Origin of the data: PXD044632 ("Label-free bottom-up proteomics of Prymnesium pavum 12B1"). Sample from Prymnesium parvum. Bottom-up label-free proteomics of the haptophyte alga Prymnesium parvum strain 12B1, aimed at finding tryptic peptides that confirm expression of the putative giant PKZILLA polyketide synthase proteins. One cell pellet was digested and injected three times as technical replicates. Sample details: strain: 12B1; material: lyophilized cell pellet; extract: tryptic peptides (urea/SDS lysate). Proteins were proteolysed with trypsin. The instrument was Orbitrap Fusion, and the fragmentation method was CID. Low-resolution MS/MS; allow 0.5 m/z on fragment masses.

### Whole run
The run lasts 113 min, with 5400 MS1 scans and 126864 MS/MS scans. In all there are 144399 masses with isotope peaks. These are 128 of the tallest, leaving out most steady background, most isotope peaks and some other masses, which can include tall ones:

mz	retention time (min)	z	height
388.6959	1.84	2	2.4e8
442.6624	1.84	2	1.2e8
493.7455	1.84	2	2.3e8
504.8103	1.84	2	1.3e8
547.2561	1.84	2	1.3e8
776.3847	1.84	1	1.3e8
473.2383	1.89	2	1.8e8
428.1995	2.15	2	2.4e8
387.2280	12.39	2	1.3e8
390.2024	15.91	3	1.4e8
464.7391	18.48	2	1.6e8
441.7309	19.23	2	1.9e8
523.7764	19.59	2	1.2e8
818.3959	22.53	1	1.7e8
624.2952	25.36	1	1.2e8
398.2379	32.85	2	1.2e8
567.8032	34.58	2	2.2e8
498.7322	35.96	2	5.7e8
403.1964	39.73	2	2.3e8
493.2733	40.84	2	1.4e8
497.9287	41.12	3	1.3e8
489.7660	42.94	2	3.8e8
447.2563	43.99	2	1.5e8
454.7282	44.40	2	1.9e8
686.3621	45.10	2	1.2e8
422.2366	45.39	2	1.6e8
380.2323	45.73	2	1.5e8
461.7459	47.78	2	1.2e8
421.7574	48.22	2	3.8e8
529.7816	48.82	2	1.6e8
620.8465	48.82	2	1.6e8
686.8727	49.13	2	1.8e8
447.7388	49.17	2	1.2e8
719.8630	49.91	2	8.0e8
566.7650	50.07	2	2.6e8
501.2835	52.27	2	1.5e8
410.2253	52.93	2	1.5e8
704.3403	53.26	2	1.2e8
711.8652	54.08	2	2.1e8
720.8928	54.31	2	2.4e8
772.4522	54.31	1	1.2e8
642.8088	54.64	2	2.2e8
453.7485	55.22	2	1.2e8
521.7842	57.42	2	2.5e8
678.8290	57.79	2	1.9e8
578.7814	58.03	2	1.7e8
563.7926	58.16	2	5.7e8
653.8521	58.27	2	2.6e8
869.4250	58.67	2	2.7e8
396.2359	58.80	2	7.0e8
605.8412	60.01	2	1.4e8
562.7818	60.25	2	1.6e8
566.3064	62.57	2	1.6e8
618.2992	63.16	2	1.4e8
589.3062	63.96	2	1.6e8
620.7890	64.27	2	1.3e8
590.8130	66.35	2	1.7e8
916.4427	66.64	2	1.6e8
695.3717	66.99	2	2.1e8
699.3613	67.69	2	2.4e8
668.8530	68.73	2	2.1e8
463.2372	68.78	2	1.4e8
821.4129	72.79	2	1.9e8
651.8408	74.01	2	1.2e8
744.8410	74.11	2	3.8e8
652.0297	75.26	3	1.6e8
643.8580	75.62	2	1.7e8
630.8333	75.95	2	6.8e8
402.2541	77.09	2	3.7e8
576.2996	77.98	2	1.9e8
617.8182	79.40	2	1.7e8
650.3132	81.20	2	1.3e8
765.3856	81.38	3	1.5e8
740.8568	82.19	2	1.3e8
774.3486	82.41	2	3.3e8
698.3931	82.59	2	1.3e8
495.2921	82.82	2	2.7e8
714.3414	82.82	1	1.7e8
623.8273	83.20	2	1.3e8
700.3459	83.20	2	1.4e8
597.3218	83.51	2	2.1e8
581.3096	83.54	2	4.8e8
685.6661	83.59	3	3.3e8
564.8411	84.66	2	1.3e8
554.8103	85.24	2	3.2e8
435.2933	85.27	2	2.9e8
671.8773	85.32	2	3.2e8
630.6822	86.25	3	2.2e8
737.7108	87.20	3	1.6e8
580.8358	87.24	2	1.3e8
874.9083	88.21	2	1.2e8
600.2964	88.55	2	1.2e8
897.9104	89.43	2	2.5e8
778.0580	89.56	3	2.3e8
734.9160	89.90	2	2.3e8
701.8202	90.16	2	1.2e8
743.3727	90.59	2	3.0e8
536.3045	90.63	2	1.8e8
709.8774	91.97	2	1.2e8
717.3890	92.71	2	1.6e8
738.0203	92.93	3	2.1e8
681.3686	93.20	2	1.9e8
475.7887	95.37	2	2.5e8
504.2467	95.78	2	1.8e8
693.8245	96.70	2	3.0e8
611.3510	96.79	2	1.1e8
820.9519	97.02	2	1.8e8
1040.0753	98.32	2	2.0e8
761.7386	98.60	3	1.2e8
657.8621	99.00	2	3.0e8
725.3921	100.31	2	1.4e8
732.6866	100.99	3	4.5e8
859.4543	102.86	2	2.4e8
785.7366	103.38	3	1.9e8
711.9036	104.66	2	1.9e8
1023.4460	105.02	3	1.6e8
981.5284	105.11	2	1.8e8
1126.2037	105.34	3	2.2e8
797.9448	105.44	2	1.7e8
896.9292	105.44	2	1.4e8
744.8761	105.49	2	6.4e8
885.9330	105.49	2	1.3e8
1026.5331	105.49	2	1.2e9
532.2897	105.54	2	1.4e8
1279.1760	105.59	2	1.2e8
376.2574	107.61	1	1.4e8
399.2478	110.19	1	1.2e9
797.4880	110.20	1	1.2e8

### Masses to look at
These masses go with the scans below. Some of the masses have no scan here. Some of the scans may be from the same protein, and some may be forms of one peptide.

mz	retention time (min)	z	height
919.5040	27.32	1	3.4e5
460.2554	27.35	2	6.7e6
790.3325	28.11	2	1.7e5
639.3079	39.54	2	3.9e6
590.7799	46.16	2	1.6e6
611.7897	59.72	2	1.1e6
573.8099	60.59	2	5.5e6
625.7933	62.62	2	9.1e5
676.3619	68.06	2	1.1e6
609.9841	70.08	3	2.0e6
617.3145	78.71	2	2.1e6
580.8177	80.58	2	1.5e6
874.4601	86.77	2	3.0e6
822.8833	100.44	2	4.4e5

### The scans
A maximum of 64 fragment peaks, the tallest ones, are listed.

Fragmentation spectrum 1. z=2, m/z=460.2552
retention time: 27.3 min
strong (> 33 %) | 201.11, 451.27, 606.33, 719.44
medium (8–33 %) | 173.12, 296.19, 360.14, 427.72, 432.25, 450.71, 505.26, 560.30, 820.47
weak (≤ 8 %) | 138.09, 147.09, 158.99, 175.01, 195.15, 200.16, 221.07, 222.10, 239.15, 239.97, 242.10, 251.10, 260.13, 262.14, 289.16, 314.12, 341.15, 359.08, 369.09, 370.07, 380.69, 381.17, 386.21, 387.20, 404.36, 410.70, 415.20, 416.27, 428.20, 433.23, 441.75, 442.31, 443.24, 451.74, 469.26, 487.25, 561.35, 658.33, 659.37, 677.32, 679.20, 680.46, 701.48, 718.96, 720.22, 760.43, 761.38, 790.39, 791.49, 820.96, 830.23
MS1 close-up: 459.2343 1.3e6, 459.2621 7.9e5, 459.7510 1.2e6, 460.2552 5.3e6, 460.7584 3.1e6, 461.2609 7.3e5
Fragment matches:
y7	719.44
p-H2O²⁺	451.27
y6	606.33
b2	201.11
b3-H2O	296.19
a2	173.12
y5	505.26
y7²⁺	360.14
y8	820.47
b4	415.20
y5-H2O	487.25
y4	404.36
y3	289.16
y4-H2O	386.21
b4 isotope	416.27
Call: VTITTDAAK
Chance of being right: 99%
Other candidates: none in contention

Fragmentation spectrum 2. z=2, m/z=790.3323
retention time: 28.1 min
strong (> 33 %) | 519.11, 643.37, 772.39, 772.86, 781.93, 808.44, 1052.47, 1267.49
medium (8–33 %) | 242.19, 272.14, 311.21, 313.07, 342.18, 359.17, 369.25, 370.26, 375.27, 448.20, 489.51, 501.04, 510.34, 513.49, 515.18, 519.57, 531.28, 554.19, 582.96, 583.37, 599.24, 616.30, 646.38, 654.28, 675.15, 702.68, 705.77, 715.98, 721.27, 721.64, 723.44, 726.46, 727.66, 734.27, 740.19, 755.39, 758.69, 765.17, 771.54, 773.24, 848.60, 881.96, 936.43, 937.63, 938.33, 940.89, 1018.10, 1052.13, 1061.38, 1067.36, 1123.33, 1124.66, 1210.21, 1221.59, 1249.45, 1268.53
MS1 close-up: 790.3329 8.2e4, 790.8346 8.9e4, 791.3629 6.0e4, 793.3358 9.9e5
Fragment matches:
b9	772.39
y9	1052.47
b8	643.37
y12	1267.49
y4	519.11
y7	808.44
y3	359.17
a5 or y3-NH3	342.18
y12 isotope	1268.53
b13	1221.59
y6	721.27
y5-H2O	616.30
y10	1123.33
b3	242.19
b7-H2O	510.34
y2	272.14
b4	313.07
b12	1061.38
b5	370.26
Call: LGAAGSADESSDC(cam)SPR
Chance of being right: 99%
Other candidates: none in contention

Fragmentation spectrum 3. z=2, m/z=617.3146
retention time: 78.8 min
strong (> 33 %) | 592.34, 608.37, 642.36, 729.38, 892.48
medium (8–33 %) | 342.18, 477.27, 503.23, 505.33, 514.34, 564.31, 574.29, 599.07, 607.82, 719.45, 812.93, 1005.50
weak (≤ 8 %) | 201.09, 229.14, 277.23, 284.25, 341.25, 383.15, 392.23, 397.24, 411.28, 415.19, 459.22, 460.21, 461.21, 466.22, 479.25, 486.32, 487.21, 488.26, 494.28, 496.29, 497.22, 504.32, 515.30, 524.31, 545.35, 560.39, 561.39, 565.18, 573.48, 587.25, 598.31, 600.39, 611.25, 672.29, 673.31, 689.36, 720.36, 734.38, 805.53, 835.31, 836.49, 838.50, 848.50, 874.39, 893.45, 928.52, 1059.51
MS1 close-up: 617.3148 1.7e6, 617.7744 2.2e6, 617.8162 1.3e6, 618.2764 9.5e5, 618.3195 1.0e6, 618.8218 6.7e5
Fragment matches:
y6	642.36
y7	729.38
b5	592.34
y8	892.48
p-H2O²⁺	608.37
b4	505.33
b5-H2O	574.29
b3	342.18
a4	477.27
y9²⁺	503.23
y9	1005.50
a5	564.31
y5	545.35
b2	229.14
y8-H2O	874.39
b6	689.36
y8 isotope	893.45
b10	1059.51
b9	928.52
a2	201.09
Call: LDIYSPPAAMR
Chance of being right: 99%
Other candidates: none in contention

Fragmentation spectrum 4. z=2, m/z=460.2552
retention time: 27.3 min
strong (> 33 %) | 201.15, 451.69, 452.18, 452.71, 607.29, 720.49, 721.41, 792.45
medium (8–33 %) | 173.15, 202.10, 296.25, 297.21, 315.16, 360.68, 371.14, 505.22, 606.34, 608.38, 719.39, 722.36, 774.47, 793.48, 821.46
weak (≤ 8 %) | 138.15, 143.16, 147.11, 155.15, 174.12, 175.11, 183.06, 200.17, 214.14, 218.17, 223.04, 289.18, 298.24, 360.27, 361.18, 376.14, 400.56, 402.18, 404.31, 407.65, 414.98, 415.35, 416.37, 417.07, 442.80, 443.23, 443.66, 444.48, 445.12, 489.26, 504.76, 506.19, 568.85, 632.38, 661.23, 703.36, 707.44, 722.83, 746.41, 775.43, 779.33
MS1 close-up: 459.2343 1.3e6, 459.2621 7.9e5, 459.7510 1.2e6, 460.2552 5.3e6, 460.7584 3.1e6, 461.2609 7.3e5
Same precursor as scan 1 and at about the same time. Shared peaks include that scan's b2, b4, y3, y4, y5, y6 and y7.
Fragment matches:
p-NH3²⁺	452.18
p-H2O²⁺	451.69
b2	201.15
y7	719.39
y6	606.34
a2	173.15
b3-NH3	297.21
b3-H2O	296.25
y7²⁺	360.68
y5	505.22
y1	147.11
y2-H2O	200.17
b4	415.35
b2-H2O	183.06
y2	218.17
y3	289.18
y4	404.31
Call: VTITTDAAK
Chance of being right: 99%
Other candidates: none in contention

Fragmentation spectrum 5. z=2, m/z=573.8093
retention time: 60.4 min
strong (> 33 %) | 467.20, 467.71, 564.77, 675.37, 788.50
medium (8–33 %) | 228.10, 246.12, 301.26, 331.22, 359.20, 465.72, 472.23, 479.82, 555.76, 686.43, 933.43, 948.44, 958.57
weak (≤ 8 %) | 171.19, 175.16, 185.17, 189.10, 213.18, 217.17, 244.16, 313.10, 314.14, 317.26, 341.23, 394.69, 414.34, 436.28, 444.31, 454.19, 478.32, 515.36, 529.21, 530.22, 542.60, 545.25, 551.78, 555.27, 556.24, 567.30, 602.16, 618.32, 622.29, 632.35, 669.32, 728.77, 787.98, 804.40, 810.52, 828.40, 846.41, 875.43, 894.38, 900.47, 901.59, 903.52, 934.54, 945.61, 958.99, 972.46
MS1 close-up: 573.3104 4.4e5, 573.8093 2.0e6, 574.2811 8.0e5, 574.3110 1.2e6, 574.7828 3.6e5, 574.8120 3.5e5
Fragment matches:
y7	788.50
p-H2O²⁺	564.77
y6	675.37
b4	359.20
a4	331.22
y9	958.57
b5	472.23
y3	301.26
y9²⁺	479.82
b3-H2O	228.10
b3	246.12
b2	189.10
b4-H2O	341.23
y5	515.36
b8	846.41
b5-H2O	454.19
y8	901.59
y2	244.16
b6	632.35
y7²⁺	394.69
b9	903.52
b8-H2O	828.40
a5	444.31
b2-H2O	171.19
y4	414.34
Call: STGIIC(cam)TIGPK
Chance of being right: 99%
Other candidates: none in contention

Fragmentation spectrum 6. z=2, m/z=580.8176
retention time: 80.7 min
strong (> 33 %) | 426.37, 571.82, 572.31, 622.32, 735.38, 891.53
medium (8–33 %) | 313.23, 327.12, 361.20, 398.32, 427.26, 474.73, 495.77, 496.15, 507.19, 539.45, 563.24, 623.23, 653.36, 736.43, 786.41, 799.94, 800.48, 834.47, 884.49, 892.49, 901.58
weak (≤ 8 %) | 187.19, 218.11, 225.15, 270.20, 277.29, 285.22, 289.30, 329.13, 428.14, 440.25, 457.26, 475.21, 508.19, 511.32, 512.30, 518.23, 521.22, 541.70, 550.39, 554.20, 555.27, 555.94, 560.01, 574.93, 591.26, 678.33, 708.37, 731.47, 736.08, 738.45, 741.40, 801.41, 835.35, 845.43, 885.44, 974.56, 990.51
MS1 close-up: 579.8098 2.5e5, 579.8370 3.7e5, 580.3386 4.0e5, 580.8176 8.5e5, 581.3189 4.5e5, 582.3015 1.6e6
Fragment matches:
y7	735.38
p-H2O²⁺	571.82
y9	891.53
b5	426.37
y6	622.32
b6	539.45
y9 isotope	892.49
a5	398.32
y10²⁺	495.77
y8	834.47
y6 isotope	623.23
b4	327.12
y5	507.19
b5 isotope	427.26
y2	218.11
y3	289.30
y8 isotope	835.35
b3	270.20
y10	990.51
b8	741.40
Call: IGVGVLDSMAAK
Chance of being right: 99%
Other candidates: none in contention

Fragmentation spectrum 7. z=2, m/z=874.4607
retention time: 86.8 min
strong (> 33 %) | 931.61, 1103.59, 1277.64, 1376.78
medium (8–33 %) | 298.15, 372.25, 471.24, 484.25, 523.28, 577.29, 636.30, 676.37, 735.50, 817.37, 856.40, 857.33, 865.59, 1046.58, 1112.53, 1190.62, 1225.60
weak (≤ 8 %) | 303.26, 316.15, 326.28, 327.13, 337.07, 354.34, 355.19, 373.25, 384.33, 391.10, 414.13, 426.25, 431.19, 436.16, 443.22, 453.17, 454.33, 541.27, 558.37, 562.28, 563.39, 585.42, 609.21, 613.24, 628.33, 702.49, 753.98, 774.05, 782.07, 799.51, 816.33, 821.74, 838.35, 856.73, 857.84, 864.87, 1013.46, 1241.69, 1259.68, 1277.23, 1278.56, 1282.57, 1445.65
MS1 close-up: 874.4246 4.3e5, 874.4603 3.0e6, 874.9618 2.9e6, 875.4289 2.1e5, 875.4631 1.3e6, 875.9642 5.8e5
Fragment matches:
y13	1277.64
y9	931.61
y11	1103.59
y14	1376.78
y12	1190.62
y5	523.28
b9	817.37
y6	636.30
y7	735.50
b5	471.24
y10	1046.58
b13	1225.60
b4	372.25
p-H2O²⁺	865.59
b12	1112.53
b5-H2O	453.17
b11	1013.46
y13 isotope	1278.56
a5	443.22
b15	1445.65
y13-H2O	1259.68
b4-NH3	355.19
y3	303.26
b7-NH3	628.33
b14	1282.57
y16²⁺	774.05
b6	558.37
b6-NH3	541.27
Call: SNGLVSSGDPVVLGYGVK
Chance of being right: 99%
Other candidates: none in contention

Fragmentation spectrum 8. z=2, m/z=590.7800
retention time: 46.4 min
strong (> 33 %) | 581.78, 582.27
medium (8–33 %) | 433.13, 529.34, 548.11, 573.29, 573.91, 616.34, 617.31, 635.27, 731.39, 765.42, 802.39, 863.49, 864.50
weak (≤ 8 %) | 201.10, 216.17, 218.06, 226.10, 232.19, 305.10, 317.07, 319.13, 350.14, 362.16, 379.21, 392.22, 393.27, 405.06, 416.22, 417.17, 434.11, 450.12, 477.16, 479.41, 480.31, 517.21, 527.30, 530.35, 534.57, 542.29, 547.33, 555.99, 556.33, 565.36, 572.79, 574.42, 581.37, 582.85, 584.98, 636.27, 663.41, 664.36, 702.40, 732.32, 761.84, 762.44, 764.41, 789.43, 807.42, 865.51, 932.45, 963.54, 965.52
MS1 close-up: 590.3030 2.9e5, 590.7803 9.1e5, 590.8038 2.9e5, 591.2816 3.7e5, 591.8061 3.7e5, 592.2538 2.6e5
Fragment matches:
p-H2O²⁺	581.78
y6	616.34
y5	529.34
y7	731.39
b6-NH3	635.27
y8	802.39
b5-NH3	548.11
b4-NH3	433.13
y6 isotope	617.31
y3	319.13
b3-NH3	362.16
y2	232.19
y5 isotope	530.35
y9	965.52
b3	379.21
b6-NH3 isotope	636.27
b2	216.17
b5	565.36
b9-NH3	932.45
b4-NH3 isotope	434.11
b4	450.12
Call: QSYADSPLSGR
Chance of being right: 99%
Other candidates: none in contention

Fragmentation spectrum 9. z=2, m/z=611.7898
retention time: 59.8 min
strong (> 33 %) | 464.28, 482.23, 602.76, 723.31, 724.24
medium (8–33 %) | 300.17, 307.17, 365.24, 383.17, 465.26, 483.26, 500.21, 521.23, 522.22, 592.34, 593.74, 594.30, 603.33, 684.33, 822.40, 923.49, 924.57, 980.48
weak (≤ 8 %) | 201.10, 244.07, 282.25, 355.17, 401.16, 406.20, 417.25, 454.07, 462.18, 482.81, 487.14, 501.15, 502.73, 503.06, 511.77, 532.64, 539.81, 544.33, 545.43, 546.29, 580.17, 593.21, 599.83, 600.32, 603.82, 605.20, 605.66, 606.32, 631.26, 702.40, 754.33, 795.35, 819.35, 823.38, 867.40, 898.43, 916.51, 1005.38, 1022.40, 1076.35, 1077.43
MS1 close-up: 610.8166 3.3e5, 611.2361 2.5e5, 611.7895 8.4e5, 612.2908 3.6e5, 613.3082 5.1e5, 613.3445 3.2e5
Fragment matches:
y6	723.31
b5-H2O	482.23
p-H2O²⁺	602.76
y6 isotope	724.24
y8	923.49
y4	521.23
y5	592.34
b5	500.21
y7	822.40
b4-H2O	383.17
y8 isotope	924.57
b7-H2O	684.33
y2	307.17
y4 isotope	522.22
b3	300.17
y9²⁺	511.77
b4	401.16
y5 isotope	593.21
b2	201.10
b6	631.26
y7 isotope	823.38
b3-H2O	282.25
b9	916.51
b5 isotope	501.15
y8²⁺	462.18
b9-H2O	898.43
b7	702.40
y3	406.20
Call: EAVTVMADVC(cam)K
Chance of being right: 99%
Other candidates: none in contention

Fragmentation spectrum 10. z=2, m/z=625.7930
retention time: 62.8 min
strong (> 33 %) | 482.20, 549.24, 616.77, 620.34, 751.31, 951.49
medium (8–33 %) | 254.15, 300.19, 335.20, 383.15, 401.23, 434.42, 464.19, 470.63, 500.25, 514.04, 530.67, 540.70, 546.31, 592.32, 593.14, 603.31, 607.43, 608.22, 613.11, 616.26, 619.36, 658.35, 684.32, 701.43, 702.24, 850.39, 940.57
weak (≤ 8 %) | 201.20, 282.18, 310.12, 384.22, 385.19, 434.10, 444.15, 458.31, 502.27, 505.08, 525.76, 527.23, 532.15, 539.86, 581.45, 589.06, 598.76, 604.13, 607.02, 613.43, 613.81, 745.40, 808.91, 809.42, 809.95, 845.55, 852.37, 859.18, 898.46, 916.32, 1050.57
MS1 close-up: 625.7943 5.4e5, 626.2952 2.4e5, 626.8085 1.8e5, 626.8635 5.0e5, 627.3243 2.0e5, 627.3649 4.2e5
Fragment matches:
y6	751.31
b5-H2O	482.20
p-H2O²⁺	616.77
y4	549.24
y5	620.34
y8	951.49
y7	850.39
b5	500.25
y5-NH3 or a6	603.31
y3	434.42
b7-H2O	684.32
b7	702.24
y2	335.20
b4	401.23
b3	300.19
b4-H2O	383.15
b6-H2O	613.43
b2	201.20
b3-H2O	282.18
b9-H2O	898.46
y9²⁺	525.76
y9	1050.57
y4-NH3	532.15
b9	916.32
Call: EAVTVMADVC(cam)R
Chance of being right: 99%
Other candidates: none in contention

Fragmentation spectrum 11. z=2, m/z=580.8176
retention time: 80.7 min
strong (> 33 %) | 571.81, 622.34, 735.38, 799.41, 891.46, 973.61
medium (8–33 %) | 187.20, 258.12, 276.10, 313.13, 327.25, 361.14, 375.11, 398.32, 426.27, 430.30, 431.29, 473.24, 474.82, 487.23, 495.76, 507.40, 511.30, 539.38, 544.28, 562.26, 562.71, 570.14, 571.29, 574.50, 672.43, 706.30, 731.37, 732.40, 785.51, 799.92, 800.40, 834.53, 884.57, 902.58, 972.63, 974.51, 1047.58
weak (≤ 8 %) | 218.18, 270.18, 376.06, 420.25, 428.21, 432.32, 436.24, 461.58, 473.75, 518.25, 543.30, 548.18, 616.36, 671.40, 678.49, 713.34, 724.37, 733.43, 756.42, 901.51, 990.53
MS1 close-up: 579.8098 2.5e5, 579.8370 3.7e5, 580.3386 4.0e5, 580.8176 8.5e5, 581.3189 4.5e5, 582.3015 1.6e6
Same precursor as scan 6 and at about the same time. Recurring here: that scan's y2, y5, y6, y7, y8, y9, y10 and y10²⁺.
Fragment matches:
p-H2O²⁺	571.81
y7	735.38
y9	891.46
y6	622.34
b5	426.27
y10²⁺	495.76
a5	398.32
y8	834.53
b6	539.38
y11	1047.58
b4	327.25
y5	507.40
b3	270.18
y10	990.53
a8	713.34
y2	218.18
b8-NH3	724.37
y4	420.25
Call: IGVGVLDSMAAK
Chance of being right: 99%
Other candidates: none in contention

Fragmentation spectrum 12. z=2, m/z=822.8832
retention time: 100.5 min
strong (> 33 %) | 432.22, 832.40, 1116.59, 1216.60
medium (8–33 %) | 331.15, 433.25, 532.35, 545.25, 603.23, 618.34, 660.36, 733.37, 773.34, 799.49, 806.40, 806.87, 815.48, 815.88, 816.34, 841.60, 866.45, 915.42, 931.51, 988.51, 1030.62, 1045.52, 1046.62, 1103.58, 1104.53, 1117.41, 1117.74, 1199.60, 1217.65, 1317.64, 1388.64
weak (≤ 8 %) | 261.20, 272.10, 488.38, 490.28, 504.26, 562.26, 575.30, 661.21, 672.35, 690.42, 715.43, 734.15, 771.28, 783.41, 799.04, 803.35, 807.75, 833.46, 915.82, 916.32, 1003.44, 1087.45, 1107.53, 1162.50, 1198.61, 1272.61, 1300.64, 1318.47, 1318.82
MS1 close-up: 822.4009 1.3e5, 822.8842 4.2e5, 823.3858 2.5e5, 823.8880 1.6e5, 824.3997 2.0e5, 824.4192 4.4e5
Fragment matches: -
Call: no peptide assigned

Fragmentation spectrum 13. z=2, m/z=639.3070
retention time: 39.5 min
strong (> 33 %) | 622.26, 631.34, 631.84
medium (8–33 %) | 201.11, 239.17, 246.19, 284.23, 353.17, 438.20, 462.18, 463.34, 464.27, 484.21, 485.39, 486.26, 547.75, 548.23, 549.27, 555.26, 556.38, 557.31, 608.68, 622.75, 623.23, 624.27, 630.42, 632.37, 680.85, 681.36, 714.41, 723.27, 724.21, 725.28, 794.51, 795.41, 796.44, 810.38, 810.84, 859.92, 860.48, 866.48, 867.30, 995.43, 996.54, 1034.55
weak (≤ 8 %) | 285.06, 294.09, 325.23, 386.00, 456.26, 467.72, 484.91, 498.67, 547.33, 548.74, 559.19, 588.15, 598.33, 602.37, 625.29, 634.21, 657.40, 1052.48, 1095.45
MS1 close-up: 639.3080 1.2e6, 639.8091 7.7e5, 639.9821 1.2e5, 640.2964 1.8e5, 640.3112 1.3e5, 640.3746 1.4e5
Fragment matches:
y5	622.26
y4	462.18
b6	555.26
b5	484.21
y2	246.19
b3	284.23
y6	723.27
p-H2O²⁺	630.42
y10²⁺	547.33
a5	456.26
Call: ALVEAATC(cam)SEAR
Chance of being right: 90%
Other candidates: none in contention

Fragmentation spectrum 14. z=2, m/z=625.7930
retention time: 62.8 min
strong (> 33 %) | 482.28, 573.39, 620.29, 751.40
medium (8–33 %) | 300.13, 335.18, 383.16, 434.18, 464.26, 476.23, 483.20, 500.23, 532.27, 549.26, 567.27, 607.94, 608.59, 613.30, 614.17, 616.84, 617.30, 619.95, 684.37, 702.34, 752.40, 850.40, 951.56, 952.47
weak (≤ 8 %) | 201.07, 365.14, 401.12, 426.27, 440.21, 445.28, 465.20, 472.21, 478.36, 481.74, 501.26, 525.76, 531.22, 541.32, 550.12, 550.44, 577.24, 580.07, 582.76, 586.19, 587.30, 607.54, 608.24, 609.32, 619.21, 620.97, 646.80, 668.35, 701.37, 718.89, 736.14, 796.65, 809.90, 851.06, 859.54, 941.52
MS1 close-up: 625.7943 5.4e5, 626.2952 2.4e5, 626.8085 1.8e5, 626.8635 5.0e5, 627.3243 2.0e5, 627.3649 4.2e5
Same precursor as scan 10 and at about the same time. Recurring here: scan 10's y2, y3, y4, y5, y6, y7, y8 and y9²⁺.
Fragment matches:
y6	751.40
b5-H2O	482.28
y5	620.29
y6 isotope	752.40
y4	549.26
y8	951.56
p-H2O²⁺	616.84
b5	500.23
b6-H2O	613.30
y7	850.40
b7-H2O	684.37
b7	702.34
y2	335.18
y3	434.18
y8²⁺	476.23
b3	300.13
y4-NH3	532.27
b4-H2O	383.16
y8 isotope	952.47
b5-H2O isotope	483.20
y4 isotope	550.12
b4	401.12
b2	201.07
b5 isotope	501.26
y9²⁺	525.76
y4-H2O	531.22
Call: EAVTVMADVC(cam)R
Chance of being right: 99%
Other candidates: none in contention

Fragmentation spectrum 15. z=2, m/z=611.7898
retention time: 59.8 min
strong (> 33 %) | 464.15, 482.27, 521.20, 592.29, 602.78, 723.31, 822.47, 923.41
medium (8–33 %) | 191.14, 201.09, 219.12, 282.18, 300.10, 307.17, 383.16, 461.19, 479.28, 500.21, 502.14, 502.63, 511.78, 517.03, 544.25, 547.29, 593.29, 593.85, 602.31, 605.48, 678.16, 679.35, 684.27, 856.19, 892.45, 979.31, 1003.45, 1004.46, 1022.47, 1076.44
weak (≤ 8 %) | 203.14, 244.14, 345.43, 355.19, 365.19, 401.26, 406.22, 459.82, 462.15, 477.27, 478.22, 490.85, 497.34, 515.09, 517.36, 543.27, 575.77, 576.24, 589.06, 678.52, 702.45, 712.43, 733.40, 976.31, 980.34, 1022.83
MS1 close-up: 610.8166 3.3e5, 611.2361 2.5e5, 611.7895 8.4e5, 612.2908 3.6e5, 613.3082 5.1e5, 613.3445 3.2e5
The same precursor as scan 9 and at about the same time. The peaks in common include scan 9's y2, y3, y4, y5, y6, y7, y8 and y9²⁺.
Fragment matches:
y6	723.31
b5-H2O	482.27
p-H2O²⁺	602.78
y8	923.41
y5	592.29
y7	822.47
y4	521.20
b4-H2O	383.16
b5	500.21
b7-H2O	684.27
y9-H2O	1004.46
b2	201.09
b10	1076.44
y2	307.17
b3-H2O	282.18
y10²⁺	547.29
y9²⁺	511.78
y9	1022.47
b3	300.10
b4	401.26
b7	702.45
y3	406.22
Call: EAVTVMADVC(cam)K
Chance of being right: 99%
Other candidates: none in contention

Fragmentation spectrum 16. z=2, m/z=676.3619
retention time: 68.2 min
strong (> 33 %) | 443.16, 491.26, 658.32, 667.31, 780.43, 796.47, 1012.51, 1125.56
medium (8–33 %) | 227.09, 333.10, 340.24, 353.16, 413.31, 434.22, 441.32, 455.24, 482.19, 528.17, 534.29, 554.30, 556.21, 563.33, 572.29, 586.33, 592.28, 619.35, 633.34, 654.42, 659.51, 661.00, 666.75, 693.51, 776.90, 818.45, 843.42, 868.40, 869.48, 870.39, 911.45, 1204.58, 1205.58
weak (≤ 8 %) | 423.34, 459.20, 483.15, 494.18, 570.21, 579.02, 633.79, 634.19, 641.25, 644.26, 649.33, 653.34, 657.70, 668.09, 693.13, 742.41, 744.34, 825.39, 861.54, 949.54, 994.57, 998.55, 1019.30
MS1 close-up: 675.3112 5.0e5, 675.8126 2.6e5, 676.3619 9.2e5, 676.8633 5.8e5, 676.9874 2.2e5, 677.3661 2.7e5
Fragment matches:
p-H2O²⁺	667.31
y8	780.43
y10	1012.51
y5	491.26
y11	1125.56
b5-H2O	554.30
y6	592.28
y9	911.45
b4	441.32
b5	572.29
y4	434.22
y11²⁺	563.33
b2	227.09
y3	333.10
b3	340.24
b8-H2O	843.42
a4	413.31
b4-H2O	423.34
y10-H2O	994.57
b7-H2O	742.41
b8	861.54
b6-H2O	641.25
Call: LIITMSTTGTSAR
Chance of being right: 99%
Other candidates: none in contention

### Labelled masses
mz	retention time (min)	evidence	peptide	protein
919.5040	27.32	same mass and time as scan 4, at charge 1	VTITTDAAK	Pyruvate kinase (A0AB34IXT3)
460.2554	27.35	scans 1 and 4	VTITTDAAK	Pyruvate kinase (A0AB34IXT3)
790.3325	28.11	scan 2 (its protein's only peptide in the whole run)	LGAAGSADESSDC(cam)SPR	Nucleotide-diphospho-sugar transferase domain-containing protein (A0AB34JBY7) (rests on one peptide)
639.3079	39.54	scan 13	ALVEAATC(cam)SEAR	Pyruvate kinase (A0AB34IXT3)
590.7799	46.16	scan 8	QSYADSPLSGR	Pyruvate kinase (A0AB34IXT3)
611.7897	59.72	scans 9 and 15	EAVTVMADVC(cam)K	Pyruvate kinase (A0AB34IXT3)
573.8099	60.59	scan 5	STGIIC(cam)TIGPK	Pyruvate kinase (A0AB34IXT3)
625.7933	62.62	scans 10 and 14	EAVTVMADVC(cam)R	Pyruvate kinase (A0AB34IXT3)
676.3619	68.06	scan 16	LIITMSTTGTSAR	Pyruvate kinase (A0AB34IXT3)
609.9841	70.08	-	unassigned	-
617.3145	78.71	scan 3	LDIYSPPAAMR	Pyruvate kinase (A0AB34IXT3)
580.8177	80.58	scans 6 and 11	IGVGVLDSMAAK	CoA-binding domain-containing protein (A0AB34J9Q8)
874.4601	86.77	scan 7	SNGLVSSGDPVVLGYGVK	Pyruvate kinase (A0AB34IXT3)
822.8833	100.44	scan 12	unassigned	-

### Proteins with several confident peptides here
- Scans 1, 3, 4, 5, 7, 8, 9, 10, 13, 14, 15 and 16: 9 peptides of Pyruvate kinase (AB1Y20_006567, A0AB34IXT3). These scans cover residues 38-59, 142-150, 381-391, 435-447, 660-670, 943-953, 985-996 and 1068-1085 of its 1100 residues.